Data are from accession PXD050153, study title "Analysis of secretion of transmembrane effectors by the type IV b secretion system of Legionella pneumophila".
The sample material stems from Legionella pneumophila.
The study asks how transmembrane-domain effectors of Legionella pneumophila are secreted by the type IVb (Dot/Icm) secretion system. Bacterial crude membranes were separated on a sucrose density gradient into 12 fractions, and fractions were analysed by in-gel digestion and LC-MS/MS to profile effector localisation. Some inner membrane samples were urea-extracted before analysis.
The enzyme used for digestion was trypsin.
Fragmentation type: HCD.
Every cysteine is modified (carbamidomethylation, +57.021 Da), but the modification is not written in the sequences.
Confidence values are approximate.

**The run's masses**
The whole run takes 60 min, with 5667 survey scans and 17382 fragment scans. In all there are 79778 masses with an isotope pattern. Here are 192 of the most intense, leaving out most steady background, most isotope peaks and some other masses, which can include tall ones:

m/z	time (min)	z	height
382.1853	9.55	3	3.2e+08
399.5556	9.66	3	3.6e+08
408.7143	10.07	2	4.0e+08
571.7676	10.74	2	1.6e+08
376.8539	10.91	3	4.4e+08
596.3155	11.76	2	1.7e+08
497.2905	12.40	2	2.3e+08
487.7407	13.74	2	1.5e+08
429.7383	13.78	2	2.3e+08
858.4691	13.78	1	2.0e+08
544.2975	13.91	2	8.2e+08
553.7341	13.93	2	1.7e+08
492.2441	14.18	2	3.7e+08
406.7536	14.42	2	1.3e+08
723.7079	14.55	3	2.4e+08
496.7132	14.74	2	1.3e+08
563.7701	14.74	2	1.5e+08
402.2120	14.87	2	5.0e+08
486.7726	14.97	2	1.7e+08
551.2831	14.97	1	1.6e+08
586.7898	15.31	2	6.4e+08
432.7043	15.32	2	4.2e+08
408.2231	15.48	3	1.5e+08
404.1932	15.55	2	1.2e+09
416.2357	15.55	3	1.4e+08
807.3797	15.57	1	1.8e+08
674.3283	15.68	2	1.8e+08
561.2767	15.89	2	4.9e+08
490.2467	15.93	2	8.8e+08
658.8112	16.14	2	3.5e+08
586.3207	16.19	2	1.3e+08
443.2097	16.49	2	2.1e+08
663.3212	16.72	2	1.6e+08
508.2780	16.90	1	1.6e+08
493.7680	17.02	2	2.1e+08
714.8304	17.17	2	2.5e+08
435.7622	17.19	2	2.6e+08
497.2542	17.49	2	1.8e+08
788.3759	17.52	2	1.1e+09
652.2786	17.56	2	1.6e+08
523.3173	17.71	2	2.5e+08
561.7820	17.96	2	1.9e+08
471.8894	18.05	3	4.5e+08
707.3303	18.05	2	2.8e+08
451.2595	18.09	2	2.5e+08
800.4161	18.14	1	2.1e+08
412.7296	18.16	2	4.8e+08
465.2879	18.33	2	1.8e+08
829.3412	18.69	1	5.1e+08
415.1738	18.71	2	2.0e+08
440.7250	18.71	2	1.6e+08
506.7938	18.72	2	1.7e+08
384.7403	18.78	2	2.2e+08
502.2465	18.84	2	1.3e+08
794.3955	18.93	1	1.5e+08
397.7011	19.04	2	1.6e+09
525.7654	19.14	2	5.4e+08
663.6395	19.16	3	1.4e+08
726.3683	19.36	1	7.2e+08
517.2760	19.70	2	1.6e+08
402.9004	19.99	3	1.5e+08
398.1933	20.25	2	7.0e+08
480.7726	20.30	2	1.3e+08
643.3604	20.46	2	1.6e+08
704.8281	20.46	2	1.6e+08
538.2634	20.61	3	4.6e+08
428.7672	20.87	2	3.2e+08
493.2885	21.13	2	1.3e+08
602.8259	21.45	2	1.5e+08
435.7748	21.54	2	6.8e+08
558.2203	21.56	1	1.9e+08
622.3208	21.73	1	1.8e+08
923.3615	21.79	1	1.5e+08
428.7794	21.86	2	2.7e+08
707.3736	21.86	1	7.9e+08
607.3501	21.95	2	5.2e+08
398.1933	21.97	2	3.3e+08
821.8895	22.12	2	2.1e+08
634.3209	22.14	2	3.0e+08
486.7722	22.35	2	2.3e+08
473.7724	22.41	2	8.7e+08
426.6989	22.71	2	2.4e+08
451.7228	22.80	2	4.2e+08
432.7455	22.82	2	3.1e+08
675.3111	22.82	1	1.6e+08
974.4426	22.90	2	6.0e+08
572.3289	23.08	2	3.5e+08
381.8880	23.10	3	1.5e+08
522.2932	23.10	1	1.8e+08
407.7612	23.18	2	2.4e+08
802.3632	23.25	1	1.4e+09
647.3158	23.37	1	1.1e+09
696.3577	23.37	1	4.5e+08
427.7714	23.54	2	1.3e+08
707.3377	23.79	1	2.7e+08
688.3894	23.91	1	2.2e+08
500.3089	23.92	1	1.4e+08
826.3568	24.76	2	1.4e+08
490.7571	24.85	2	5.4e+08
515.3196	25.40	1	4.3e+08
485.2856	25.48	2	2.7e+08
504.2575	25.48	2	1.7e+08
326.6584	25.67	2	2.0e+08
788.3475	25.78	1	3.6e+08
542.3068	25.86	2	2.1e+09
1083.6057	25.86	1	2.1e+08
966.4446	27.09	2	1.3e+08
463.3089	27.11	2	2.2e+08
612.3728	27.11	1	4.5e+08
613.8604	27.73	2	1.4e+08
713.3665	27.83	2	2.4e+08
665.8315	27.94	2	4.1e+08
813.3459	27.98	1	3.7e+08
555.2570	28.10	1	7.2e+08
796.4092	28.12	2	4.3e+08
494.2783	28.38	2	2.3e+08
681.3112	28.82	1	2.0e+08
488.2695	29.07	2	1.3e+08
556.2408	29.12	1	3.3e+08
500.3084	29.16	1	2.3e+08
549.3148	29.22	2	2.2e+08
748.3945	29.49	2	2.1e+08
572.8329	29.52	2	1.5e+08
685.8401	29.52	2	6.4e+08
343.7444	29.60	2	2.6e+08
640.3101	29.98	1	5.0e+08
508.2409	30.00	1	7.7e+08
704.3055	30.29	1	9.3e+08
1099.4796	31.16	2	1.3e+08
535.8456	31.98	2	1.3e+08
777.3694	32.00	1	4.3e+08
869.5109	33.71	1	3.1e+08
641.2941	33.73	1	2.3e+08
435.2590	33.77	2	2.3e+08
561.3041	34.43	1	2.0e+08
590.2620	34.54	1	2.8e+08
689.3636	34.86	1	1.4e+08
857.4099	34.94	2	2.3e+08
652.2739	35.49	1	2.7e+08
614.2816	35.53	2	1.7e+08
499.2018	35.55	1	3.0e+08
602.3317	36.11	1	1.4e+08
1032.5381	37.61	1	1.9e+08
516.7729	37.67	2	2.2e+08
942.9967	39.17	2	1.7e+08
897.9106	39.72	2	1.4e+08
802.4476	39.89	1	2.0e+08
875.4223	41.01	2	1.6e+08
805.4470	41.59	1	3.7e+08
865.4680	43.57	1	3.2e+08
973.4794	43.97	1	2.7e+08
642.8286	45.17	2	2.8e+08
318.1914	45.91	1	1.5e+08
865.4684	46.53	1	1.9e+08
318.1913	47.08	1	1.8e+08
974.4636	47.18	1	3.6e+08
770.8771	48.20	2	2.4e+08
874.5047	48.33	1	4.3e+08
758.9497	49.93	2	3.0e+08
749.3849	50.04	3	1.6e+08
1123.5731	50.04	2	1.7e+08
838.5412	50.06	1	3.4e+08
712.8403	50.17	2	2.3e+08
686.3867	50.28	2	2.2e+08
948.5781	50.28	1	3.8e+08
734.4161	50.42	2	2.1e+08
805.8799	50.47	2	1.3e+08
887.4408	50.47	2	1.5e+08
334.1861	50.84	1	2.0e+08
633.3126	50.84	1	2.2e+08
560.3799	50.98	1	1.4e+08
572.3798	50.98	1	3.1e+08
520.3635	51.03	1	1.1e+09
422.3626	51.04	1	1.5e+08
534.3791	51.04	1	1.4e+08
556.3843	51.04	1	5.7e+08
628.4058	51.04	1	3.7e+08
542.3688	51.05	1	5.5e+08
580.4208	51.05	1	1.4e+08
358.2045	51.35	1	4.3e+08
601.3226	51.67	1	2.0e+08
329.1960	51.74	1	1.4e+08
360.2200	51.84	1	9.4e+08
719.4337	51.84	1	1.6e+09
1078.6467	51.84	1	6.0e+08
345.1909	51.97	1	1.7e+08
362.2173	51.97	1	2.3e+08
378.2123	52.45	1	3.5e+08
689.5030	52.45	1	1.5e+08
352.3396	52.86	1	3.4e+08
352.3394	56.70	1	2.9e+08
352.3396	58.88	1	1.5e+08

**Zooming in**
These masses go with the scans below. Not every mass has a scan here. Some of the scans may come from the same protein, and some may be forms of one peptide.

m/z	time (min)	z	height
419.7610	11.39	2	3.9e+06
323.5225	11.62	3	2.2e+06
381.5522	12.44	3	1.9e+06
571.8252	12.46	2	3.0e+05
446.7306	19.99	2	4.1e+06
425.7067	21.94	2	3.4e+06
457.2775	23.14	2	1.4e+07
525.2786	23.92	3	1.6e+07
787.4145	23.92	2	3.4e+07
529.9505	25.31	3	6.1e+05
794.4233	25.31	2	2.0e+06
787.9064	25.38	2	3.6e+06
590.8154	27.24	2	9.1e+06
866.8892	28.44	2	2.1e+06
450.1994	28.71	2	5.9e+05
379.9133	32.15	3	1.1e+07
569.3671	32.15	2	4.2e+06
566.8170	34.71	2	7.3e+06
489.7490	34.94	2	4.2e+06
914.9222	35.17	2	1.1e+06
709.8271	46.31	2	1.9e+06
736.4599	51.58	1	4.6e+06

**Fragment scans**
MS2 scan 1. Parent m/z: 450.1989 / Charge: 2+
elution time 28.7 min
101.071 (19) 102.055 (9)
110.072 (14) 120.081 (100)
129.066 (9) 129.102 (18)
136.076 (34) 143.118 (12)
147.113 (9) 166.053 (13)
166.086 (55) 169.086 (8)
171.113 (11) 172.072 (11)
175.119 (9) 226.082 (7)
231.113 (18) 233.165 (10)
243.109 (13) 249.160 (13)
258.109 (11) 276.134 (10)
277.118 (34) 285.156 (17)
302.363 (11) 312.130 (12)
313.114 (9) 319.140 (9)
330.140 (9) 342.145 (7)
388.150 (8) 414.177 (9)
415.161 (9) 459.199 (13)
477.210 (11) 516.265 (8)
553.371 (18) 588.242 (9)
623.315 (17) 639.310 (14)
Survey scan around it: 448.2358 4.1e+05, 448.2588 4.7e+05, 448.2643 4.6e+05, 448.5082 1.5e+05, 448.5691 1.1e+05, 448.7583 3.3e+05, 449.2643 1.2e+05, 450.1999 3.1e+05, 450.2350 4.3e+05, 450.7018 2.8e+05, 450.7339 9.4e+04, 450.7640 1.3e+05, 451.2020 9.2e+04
Marked peaks: [(166.09, "y1"), (243.11, "b2"), (330.14, "b3"), (477.21, "b4"), (276.13, "y2-H2O"), (277.12, "y2-NH3"), (226.08, "b2-NH3"), (312.13, "b3-H2O"), (313.11, "b3-NH3"), (459.20, "b4-H2O"), (588.24, "b5-H2O"), (101.07, "a1"), (258.11, "int(EQ)"), (102.06, "imm(E)"), (120.08, "imm(F)")]
Leading candidate: QNSFEQF (confidence 95%)

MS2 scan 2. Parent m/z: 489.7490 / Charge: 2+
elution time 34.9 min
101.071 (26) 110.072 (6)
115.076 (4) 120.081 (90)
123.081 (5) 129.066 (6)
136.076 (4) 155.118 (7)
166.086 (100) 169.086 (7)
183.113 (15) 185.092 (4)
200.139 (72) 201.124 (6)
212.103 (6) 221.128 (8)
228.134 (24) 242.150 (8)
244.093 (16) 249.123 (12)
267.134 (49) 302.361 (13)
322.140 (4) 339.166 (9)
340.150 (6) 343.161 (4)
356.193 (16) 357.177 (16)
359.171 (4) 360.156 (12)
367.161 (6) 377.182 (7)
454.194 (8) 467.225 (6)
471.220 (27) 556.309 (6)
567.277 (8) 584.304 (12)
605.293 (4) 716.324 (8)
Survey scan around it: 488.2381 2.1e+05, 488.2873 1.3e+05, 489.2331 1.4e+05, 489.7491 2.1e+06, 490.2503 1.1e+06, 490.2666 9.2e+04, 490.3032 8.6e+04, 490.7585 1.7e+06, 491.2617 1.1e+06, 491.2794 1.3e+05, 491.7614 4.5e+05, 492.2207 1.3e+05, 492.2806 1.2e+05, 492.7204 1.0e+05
Marked peaks: [(166.09, "y1"), (267.13, "y2"), (228.13, "b2"), (356.19, "b3"), (471.22, "b4"), (584.30, "b5"), (249.12, "y2-H2O"), (377.18, "y3-H2O"), (605.29, "y5-H2O"), (339.17, "b3-NH3"), (454.19, "b4-NH3"), (567.28, "b5-NH3"), (200.14, "a2"), (556.31, "a5"), (242.15, "int(LQ)"), (244.09, "int(QD)"), (357.18, "int(LQD)"), (101.07, "imm(Q)"), (120.08, "imm(F)")]
Leading candidate: NLQDLQTF (confidence 99%)

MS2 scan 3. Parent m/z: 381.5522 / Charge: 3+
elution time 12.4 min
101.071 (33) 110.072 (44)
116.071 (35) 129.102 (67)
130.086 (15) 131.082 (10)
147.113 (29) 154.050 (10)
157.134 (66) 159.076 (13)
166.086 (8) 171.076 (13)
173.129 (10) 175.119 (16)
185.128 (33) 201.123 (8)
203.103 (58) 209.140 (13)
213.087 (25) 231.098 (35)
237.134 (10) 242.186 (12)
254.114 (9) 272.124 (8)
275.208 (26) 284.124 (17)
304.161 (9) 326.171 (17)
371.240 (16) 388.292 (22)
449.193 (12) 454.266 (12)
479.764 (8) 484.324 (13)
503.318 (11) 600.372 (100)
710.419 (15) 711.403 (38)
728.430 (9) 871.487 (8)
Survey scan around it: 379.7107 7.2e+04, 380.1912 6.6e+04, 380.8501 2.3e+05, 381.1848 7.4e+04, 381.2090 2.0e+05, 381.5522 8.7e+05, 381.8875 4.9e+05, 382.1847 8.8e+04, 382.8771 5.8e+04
Marked peaks: [(147.11, "y1"), (275.21, "y2"), (388.29, "y3"), (503.32, "y4"), (600.37, "y5"), (728.43, "y6"), (871.49, "y7"), (479.76, "y8^2+"), (185.13, "b2"), (129.10, "y1-H2O"), (130.09, "y1-NH3"), (710.42, "y6-H2O"), (711.40, "y6-NH3"), (157.13, "a2"), (131.08, "int(AS-CO)"), (159.08, "int(AS)"), (203.10, "int(SE(+14.02)-CO)"), (213.09, "int(PD)"), (231.10, "int(SE(+14.02))"), (242.19, "int(IK)"), (254.11, "int(E(+14.02)Q-H2O)"), (272.12, "int(E(+14.02)Q)"), (326.17, "int(PDI)"), (454.27, "int(PDIK)"), (101.07, "imm(Q)")]
Leading candidate: LASE(+14.02)QPDIKK (confidence 90%)

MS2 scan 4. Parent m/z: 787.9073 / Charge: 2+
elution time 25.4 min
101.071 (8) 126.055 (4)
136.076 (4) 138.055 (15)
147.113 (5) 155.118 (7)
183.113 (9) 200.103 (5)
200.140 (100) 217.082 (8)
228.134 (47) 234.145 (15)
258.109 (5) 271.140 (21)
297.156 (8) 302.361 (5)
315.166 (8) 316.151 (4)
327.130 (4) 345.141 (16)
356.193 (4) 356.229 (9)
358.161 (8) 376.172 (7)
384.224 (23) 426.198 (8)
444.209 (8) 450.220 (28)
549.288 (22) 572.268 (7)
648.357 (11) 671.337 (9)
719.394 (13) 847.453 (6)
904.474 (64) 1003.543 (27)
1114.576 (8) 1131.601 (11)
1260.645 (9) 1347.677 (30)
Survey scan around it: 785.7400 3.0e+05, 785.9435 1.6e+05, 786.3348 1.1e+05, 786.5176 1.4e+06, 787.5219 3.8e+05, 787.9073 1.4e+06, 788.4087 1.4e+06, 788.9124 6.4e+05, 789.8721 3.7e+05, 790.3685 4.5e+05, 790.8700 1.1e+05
Marked peaks: [(147.11, "y1"), (234.15, "y2"), (450.22, "y4"), (549.29, "y5"), (648.36, "y6"), (719.39, "y7"), (847.45, "y8"), (904.47, "y9"), (1003.54, "y10"), (1131.60, "y11"), (1260.65, "y12"), (1347.68, "y13"), (228.13, "b2"), (315.17, "b3"), (444.21, "b4"), (572.27, "b5"), (671.34, "b6"), (1114.58, "y11-NH3"), (297.16, "b3-H2O"), (426.20, "b4-H2O"), (200.14, "a2"), (200.10, "int(QA)"), (217.08, "int(SE)"), (258.11, "int(EQ)"), (316.15, "int(VSQ(+0.98))"), (327.13, "int(SEQ-H2O)"), (345.14, "int(SEQ)"), (356.19, "int(VGQA)"), (101.07, "imm(Q)")]
Leading candidate: NISEQVGQAVVSQ(+0.98)SK (confidence 98%)

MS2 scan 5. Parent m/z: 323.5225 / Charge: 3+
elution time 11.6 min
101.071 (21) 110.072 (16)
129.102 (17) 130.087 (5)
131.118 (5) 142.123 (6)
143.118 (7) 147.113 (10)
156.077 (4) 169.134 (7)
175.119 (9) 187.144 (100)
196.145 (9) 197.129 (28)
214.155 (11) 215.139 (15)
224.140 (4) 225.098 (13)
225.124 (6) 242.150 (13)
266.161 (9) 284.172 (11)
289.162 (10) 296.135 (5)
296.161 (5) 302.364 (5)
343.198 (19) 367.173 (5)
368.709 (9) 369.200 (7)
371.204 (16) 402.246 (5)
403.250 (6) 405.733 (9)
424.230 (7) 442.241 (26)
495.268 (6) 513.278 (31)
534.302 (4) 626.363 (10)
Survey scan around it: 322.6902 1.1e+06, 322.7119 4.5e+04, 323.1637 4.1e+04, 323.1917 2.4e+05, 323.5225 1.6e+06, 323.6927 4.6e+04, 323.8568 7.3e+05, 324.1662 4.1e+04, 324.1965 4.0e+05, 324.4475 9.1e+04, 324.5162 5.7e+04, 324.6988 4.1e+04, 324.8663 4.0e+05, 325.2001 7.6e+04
Marked peaks: [(147.11, "y1"), (284.17, "y2"), (371.20, "y3"), (442.24, "y4"), (513.28, "y5"), (626.36, "y6"), (215.14, "b2"), (343.20, "b3"), (129.10, "y1-H2O"), (130.09, "y1-NH3"), (266.16, "y2-H2O"), (424.23, "y4-H2O"), (495.27, "y5-H2O"), (368.71, "y7-H2O^2+"), (369.20, "y7-NH3^2+"), (197.13, "b2-H2O"), (187.14, "a2"), (214.16, "int(IQ-CO)"), (225.10, "int(SH)"), (242.15, "int(IQ)"), (296.14, "int(ASH)"), (367.17, "int(AASH)"), (101.07, "imm(Q)"), (110.07, "imm(H)")]
Leading candidate: TIQLAASHK (confidence 99%)

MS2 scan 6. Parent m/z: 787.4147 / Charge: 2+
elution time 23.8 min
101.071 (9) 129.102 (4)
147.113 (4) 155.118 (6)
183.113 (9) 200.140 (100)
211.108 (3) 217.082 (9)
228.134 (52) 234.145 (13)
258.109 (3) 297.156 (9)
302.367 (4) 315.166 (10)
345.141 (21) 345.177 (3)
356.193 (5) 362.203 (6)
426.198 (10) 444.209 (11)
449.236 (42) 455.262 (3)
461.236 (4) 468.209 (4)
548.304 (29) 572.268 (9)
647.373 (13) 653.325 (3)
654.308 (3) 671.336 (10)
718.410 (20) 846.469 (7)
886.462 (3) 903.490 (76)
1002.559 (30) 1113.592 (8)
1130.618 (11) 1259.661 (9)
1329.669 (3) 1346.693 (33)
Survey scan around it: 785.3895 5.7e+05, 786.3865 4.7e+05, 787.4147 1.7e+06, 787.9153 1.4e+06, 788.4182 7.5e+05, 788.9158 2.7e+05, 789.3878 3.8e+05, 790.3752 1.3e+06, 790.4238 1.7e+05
Relative to scan 4, the neutral mass is about 0.99 Da lighter. Shared peaks include scan 4's b2, b3, b4, b5, b6, y1 and y2. Moved by the same mass: scan 4's y4 to 449.24, y5 to 548.30, y6 to 647.37, y7 to 718.41, y8 to 846.47.
Marked peaks: [(147.11, "y1"), (234.15, "y2"), (362.20, "y3"), (449.24, "y4"), (548.30, "y5"), (647.37, "y6"), (718.41, "y7"), (846.47, "y8"), (903.49, "y9"), (1002.56, "y10"), (1130.62, "y11"), (1259.66, "y12"), (1346.69, "y13"), (228.13, "b2"), (315.17, "b3"), (444.21, "b4"), (572.27, "b5"), (671.34, "b6"), (129.10, "y1-H2O"), (345.18, "y3-NH3"), (886.46, "y9-NH3"), (1113.59, "y11-NH3"), (1329.67, "y13-NH3"), (211.11, "b2-NH3"), (297.16, "b3-H2O"), (426.20, "b4-H2O"), (653.33, "b6-H2O"), (654.31, "b6-NH3"), (200.14, "a2"), (217.08, "int(SE)"), (258.11, "int(EQ)"), (345.14, "int(SEQ)"), (356.19, "int(VGQA)"), (101.07, "imm(Q)")]
Leading candidate: NISEQVGQAVVSQSK (confidence 99%)

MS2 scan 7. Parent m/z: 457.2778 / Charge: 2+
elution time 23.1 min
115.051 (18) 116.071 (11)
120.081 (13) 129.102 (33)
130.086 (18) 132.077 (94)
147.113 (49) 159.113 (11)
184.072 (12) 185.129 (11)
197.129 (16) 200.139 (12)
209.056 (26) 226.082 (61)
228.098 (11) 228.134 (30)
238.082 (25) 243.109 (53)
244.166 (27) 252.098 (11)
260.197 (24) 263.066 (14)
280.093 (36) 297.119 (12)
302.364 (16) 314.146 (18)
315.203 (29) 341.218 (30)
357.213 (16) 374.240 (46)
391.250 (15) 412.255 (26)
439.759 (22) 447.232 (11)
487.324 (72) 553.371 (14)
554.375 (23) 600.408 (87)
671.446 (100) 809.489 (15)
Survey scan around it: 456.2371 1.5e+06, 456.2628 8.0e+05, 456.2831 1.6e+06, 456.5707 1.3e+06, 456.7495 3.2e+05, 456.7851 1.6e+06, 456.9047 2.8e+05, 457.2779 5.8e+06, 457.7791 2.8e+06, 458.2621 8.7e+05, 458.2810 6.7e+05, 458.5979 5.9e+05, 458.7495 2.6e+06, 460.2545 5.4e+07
Marked peaks: [(147.11, "y1"), (260.20, "y2"), (374.24, "y3"), (487.32, "y4"), (244.17, "y4^2+"), (600.41, "y5"), (671.45, "y6"), (243.11, "b2"), (314.15, "b3"), (129.10, "y1-H2O"), (130.09, "y1-NH3"), (357.21, "y3-NH3"), (226.08, "b2-NH3"), (297.12, "b3-NH3"), (185.13, "int(AL)"), (200.14, "int(LN-CO)"), (228.13, "int(LN)"), (341.22, "int(LLN)"), (412.26, "int(ALLN)")]
Leading candidate: NQALLNIK (confidence 99%)

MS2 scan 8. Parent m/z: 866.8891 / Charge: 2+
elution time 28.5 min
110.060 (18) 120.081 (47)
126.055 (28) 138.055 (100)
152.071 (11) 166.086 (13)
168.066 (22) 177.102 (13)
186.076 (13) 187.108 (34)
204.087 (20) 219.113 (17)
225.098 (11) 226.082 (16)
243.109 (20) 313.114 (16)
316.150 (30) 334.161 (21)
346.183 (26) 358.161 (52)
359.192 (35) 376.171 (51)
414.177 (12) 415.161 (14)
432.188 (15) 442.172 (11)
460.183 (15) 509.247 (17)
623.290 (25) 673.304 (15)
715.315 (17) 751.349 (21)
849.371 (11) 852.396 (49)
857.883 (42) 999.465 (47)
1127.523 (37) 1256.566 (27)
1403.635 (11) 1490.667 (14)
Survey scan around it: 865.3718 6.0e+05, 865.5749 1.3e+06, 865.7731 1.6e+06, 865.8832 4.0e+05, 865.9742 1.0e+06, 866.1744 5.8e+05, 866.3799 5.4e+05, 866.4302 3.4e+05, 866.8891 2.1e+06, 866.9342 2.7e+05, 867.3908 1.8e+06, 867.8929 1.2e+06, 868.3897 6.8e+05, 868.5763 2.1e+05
Marked peaks: [(346.18, "y3"), (509.25, "y4"), (623.29, "y5"), (751.35, "y6"), (852.40, "y7"), (999.47, "y8"), (1127.52, "y9"), (1256.57, "y10"), (1403.64, "y11"), (1490.67, "y12"), (243.11, "b2"), (225.10, "b2-H2O"), (226.08, "b2-NH3"), (313.11, "b3-NH3"), (460.18, "b4-NH3"), (857.88, "p-H2O^2+"), (120.08, "imm(F)")]
Leading candidate: QNSFEQFTQNYGNR (confidence 99%)

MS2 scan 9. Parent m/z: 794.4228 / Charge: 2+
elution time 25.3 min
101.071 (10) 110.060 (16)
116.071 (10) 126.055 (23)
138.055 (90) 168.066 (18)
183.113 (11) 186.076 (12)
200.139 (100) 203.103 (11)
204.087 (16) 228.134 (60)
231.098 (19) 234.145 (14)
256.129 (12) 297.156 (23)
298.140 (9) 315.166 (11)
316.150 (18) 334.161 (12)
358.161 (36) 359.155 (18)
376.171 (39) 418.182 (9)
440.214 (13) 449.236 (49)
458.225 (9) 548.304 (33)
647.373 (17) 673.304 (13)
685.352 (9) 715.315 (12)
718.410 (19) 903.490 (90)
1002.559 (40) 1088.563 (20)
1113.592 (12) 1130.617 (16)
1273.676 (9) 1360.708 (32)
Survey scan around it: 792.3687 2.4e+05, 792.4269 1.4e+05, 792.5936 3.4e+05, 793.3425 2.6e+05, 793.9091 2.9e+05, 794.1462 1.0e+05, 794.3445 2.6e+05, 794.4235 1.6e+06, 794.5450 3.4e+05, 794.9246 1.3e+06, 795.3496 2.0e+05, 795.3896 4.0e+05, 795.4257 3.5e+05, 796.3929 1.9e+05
Compared with scan 6, the neutral mass is about 14.02 Da heavier. Shared peaks include that scan's y2, y4, y5, y6, y7, y9, y10 and y11. Shifted by that mass: that scan's b4 to 458.23, b6 to 685.35, y12 to 1273.68, y13 to 1360.71.
Marked peaks: [(234.15, "y2"), (449.24, "y4"), (548.30, "y5"), (647.37, "y6"), (718.41, "y7"), (903.49, "y9"), (1002.56, "y10"), (1130.62, "y11"), (1273.68, "y12"), (1360.71, "y13"), (228.13, "b2"), (315.17, "b3"), (458.23, "b4"), (685.35, "b6"), (1113.59, "y11-NH3"), (297.16, "b3-H2O"), (298.14, "b3-NH3"), (440.21, "b4-H2O"), (200.14, "a2"), (203.10, "int(SE(+14.02)-CO)"), (231.10, "int(SE(+14.02))"), (359.16, "int(SE(+14.02)Q)"), (101.07, "imm(Q)")]
Leading candidate: NISE(+14.02)QVGQAVVSQSK (confidence 90%)

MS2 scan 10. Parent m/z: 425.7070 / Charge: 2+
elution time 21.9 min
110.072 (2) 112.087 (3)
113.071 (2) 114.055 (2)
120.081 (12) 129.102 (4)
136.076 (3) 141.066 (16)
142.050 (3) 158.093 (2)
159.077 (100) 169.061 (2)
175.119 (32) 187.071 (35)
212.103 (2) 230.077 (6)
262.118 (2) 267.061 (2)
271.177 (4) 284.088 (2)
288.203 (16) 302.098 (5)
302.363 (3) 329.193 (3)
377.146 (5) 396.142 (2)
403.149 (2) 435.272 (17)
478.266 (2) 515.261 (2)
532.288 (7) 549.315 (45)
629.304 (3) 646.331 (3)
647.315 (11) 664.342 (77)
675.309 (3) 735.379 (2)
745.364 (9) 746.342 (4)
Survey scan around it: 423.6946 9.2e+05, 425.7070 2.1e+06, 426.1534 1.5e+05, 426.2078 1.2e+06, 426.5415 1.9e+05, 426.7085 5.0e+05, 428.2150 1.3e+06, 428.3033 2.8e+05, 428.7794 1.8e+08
Marked peaks: [(175.12, "y1"), (288.20, "y2"), (435.27, "y3"), (549.32, "y4"), (664.34, "y5"), (735.38, "y6"), (187.07, "b2"), (302.10, "b3"), (158.09, "y1-NH3"), (271.18, "y2-NH3"), (532.29, "y4-NH3"), (646.33, "y5-H2O"), (647.32, "y5-NH3"), (169.06, "b2-H2O"), (284.09, "b3-H2O"), (159.08, "a2"), (230.08, "int(DN)"), (262.12, "int(NF)"), (377.15, "int(DNF)"), (112.09, "imm(R-NH3)"), (120.08, "imm(F)")]
Leading candidate: DADNFLR (confidence 99%)

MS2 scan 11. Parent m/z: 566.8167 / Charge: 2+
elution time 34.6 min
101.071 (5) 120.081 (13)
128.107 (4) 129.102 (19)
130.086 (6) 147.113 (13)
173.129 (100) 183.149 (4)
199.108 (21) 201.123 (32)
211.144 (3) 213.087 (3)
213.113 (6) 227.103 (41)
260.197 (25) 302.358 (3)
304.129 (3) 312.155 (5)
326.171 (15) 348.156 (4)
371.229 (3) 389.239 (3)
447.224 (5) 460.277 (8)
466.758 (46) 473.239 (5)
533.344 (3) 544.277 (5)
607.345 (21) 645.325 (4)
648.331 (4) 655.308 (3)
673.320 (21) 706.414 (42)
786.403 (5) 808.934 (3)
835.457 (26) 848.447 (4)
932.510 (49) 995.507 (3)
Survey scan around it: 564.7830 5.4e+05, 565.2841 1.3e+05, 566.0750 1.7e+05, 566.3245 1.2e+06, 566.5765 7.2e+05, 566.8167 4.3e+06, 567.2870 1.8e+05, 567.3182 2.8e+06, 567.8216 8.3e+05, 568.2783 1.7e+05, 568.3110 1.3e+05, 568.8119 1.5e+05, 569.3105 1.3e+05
Marked peaks: [(147.11, "y1"), (260.20, "y2"), (389.24, "y3"), (460.28, "y4"), (607.35, "y5"), (706.41, "y6"), (835.46, "y7"), (932.51, "y8"), (466.76, "y8^2+"), (201.12, "b2"), (129.10, "y1-H2O"), (130.09, "y1-NH3"), (371.23, "y3-H2O"), (173.13, "a2"), (199.11, "int(PE-CO)"), (227.10, "int(PE)"), (326.17, "int(VPE)"), (348.16, "int(FAE)"), (447.22, "int(EVFA)"), (473.24, "int(PEVF)"), (544.28, "int(PEVFA)"), (673.32, "int(PEVFAE)"), (120.08, "imm(F)")]
Leading candidate: TVPEVFAEIK (confidence 99%)

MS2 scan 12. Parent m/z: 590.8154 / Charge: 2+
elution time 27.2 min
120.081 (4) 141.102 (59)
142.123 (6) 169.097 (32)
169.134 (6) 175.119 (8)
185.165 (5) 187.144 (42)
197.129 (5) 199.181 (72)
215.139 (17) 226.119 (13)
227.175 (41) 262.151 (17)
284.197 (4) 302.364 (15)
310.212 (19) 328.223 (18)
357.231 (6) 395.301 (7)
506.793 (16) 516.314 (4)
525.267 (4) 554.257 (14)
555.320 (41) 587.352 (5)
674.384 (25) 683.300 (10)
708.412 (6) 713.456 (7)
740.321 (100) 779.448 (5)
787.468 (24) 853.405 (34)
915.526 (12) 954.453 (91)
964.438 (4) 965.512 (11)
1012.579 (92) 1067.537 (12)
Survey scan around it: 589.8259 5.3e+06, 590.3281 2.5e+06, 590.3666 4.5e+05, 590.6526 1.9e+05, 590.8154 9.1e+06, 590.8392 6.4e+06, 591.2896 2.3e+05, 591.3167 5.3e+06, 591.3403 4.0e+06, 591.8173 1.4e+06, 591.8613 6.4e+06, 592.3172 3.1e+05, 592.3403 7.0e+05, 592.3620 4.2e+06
Marked peaks: [(175.12, "y1"), (262.15, "y2"), (554.26, "y4"), (683.30, "y5"), (740.32, "y6"), (853.41, "y7"), (954.45, "y8"), (1067.54, "y9"), (227.18, "b2"), (328.22, "b3"), (525.27, "y9-H2O^2+"), (310.21, "b3-H2O"), (199.18, "a2"), (187.14, "int(LT-CO)"), (197.13, "int(LT-H2O)"), (215.14, "int(LT)")]
Leading candidate: ILTIGEYESR (confidence 99%)

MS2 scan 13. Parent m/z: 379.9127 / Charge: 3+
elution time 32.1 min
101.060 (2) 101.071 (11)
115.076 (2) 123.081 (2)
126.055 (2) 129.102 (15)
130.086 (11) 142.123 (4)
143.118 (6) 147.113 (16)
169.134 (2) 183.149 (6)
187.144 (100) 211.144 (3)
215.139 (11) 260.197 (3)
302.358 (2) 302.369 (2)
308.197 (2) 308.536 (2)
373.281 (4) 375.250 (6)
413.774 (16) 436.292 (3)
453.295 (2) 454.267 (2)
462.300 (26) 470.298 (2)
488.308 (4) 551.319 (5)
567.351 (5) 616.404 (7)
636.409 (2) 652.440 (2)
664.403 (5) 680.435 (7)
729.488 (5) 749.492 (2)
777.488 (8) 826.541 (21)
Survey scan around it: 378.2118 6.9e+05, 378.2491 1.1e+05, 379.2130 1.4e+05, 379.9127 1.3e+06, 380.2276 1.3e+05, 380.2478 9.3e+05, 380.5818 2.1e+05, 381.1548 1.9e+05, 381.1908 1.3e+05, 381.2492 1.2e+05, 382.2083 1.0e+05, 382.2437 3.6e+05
Marked peaks: [(147.11, "y1"), (260.20, "y2"), (373.28, "y3"), (187.14, "y3^2+"), (488.31, "y4"), (616.40, "y5"), (729.49, "y6"), (826.54, "y7"), (413.77, "y7^2+"), (462.30, "y8^2+"), (308.54, "y8^3+"), (215.14, "b2"), (129.10, "y1-H2O"), (130.09, "y1-NH3"), (470.30, "y4-H2O"), (453.30, "y8-H2O^2+"), (183.15, "int(LP-CO)"), (211.14, "int(LP)"), (308.20, "int(LPP)"), (436.29, "int(PPIK)"), (454.27, "int(PIKD)"), (551.32, "int(PPIKD)"), (567.35, "int(PIKDL)"), (664.40, "int(PPIKDL)"), (680.44, "int(PIKDLI)")]
Leading candidate: TLPPIKDLIK (confidence 99%)

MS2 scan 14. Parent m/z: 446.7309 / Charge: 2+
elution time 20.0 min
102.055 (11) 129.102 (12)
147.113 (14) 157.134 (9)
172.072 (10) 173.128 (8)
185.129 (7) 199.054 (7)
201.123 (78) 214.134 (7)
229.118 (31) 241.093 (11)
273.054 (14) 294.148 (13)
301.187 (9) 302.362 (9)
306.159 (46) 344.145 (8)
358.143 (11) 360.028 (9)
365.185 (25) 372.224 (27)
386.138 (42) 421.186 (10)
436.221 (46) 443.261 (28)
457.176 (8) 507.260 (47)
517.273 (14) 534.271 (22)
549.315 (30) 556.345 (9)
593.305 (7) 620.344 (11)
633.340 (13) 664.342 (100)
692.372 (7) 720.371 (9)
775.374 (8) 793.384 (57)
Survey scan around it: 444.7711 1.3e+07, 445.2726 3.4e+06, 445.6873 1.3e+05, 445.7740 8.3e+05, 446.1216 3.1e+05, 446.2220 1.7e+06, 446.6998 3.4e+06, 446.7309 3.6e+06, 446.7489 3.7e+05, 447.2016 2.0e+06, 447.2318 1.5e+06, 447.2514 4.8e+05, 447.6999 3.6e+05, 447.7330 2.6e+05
Marked peaks: [(549.32, "y4"), (664.34, "y5"), (793.38, "y6"), (229.12, "b2"), (344.15, "b3"), (775.37, "y6-H2O"), (201.12, "a2"), (102.06, "imm(E)")]
Leading candidate: VEDINRF (confidence 85%); alternatively another sequence or form (confidence 15%)

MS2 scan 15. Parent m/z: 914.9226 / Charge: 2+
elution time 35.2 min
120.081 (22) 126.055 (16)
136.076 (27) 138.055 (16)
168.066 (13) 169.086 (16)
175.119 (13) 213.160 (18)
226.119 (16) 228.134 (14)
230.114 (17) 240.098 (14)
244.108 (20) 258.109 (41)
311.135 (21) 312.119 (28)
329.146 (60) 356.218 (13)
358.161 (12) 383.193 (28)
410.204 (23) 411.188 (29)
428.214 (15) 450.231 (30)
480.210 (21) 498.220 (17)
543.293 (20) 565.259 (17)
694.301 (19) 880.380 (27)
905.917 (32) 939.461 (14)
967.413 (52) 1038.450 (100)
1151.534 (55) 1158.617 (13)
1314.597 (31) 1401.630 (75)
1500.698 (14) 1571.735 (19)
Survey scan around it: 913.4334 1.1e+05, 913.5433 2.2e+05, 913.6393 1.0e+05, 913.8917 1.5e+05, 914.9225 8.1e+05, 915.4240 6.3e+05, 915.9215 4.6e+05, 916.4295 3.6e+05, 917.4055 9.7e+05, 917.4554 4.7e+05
Marked peaks: [(175.12, "y1"), (450.23, "y4"), (565.26, "y5"), (694.30, "y6"), (880.38, "y7"), (967.41, "y8"), (1038.45, "y9"), (1151.53, "y10"), (1314.60, "y11"), (1401.63, "y12"), (1500.70, "y13"), (1571.74, "y14"), (258.11, "b2"), (329.15, "b3"), (428.21, "b4"), (240.10, "b2-H2O"), (311.14, "b3-H2O"), (312.12, "b3-NH3"), (410.20, "b4-H2O"), (411.19, "b4-NH3"), (498.22, "b5-NH3"), (230.11, "a2"), (905.92, "p-H2O^2+"), (136.08, "imm(Y)")]
Leading candidate: QEAVSYIASWEDSSTR (confidence 99%)

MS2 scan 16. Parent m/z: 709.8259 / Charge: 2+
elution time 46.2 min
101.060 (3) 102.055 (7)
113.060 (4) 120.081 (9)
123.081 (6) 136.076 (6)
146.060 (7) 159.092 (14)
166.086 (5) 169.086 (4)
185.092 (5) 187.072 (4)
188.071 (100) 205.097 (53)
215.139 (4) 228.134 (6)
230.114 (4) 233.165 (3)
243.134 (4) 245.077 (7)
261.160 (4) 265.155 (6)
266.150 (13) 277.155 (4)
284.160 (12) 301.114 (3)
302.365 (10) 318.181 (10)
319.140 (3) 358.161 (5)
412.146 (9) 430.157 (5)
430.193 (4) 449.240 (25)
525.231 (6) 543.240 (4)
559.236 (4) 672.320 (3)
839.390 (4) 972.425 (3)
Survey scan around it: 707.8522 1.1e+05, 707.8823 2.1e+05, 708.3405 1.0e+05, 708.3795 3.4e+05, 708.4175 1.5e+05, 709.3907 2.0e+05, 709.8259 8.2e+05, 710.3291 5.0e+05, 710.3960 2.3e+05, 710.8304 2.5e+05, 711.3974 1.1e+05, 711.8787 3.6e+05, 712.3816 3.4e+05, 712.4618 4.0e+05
Marked peaks: [(205.10, "y1"), (318.18, "y2"), (301.11, "b3"), (430.16, "b4"), (543.24, "b5"), (972.43, "b9"), (412.15, "b4-H2O"), (525.23, "b5-H2O"), (839.39, "b8-H2O"), (102.06, "a1"), (358.16, "int(LDE)"), (430.19, "int(SNLD)"), (159.09, "imm(W)")]
Leading candidate: ENGEISNLDEIW (confidence 75%); alternatively ENGELSNLDEIW (confidence 20%)
Leucine and isoleucine cannot be told apart here.

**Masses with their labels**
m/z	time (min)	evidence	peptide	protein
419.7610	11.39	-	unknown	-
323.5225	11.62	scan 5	TIQLAASHK	SPOR domain-containing protein (A0AAN5PEV8)
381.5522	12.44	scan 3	LASE(+14.02)QPDIKK	SPOR domain-containing protein (A0AAN5PEV8)
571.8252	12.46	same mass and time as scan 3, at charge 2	LASE(+14.02)QPDIKK	SPOR domain-containing protein (A0AAN5PEV8)
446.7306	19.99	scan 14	VEDINRF	SPOR domain-containing protein (A0AAN5PEV8)
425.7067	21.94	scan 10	DADNFLR	Tim44-like domain-containing protein (A0A128NSE3)
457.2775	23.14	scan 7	NQALLNIK	SPOR domain-containing protein (A0AAN5PEV8)
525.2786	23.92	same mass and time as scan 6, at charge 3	NISEQVGQAVVSQSK	SPOR domain-containing protein (A0AAN5PEV8)
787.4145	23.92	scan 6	NISEQVGQAVVSQSK	SPOR domain-containing protein (A0AAN5PEV8)
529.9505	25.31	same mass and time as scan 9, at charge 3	NISE(+14.02)QVGQAVVSQSK	SPOR domain-containing protein (A0AAN5PEV8)
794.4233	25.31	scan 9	NISE(+14.02)QVGQAVVSQSK	SPOR domain-containing protein (A0AAN5PEV8)
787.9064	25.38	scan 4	NISEQVGQAVVSQ(+0.98)SK	SPOR domain-containing protein (A0AAN5PEV8)
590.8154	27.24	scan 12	ILTIGEYESR	SPOR domain-containing protein (A0AAN5PEV8)
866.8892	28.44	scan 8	QNSFEQFTQNYGNR	Tim44-like domain-containing protein (A0A128NSE3)
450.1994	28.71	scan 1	QNSFEQF	Tim44-like domain-containing protein (A0A128NSE3)
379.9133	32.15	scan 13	TLPPIKDLIK	SPOR domain-containing protein (A0AAN5PEV8)
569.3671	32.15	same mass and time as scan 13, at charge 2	TLPPIKDLIK	SPOR domain-containing protein (A0AAN5PEV8)
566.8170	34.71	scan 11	TVPEVFAEIK	Tim44-like domain-containing protein (A0A128NSE3)
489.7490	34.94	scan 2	NLQDLQTF	Tim44-like domain-containing protein (A0A128NSE3)
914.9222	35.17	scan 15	QEAVSYIASWEDSSTR	SPOR domain-containing protein (A0AAN5PEV8)
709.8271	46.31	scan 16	ENGEISNLDEIW (I or L uncertain)	Tim44-like domain-containing protein (A0A128NSE3)
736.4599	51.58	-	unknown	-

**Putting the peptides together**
- Scans 1, 2, 8, 10, 11 and 16: 6 peptides of Tim44-like domain-containing protein (NCTC12000_02818, A0A128NSE3). These scans cover residues 124-137, 152-158, 175-192 and 236-247 of its 270 residues.
- Scans 3, 4, 5, 6, 7, 9, 12, 13, 14 and 15: 8 peptides of SPOR domain-containing protein (JBJ86_05245, A0AAN5PEV8). These scans cover residues 286-295, 305-320, 362-376, 388-397, 404-419 and 443-460 of its 483 residues.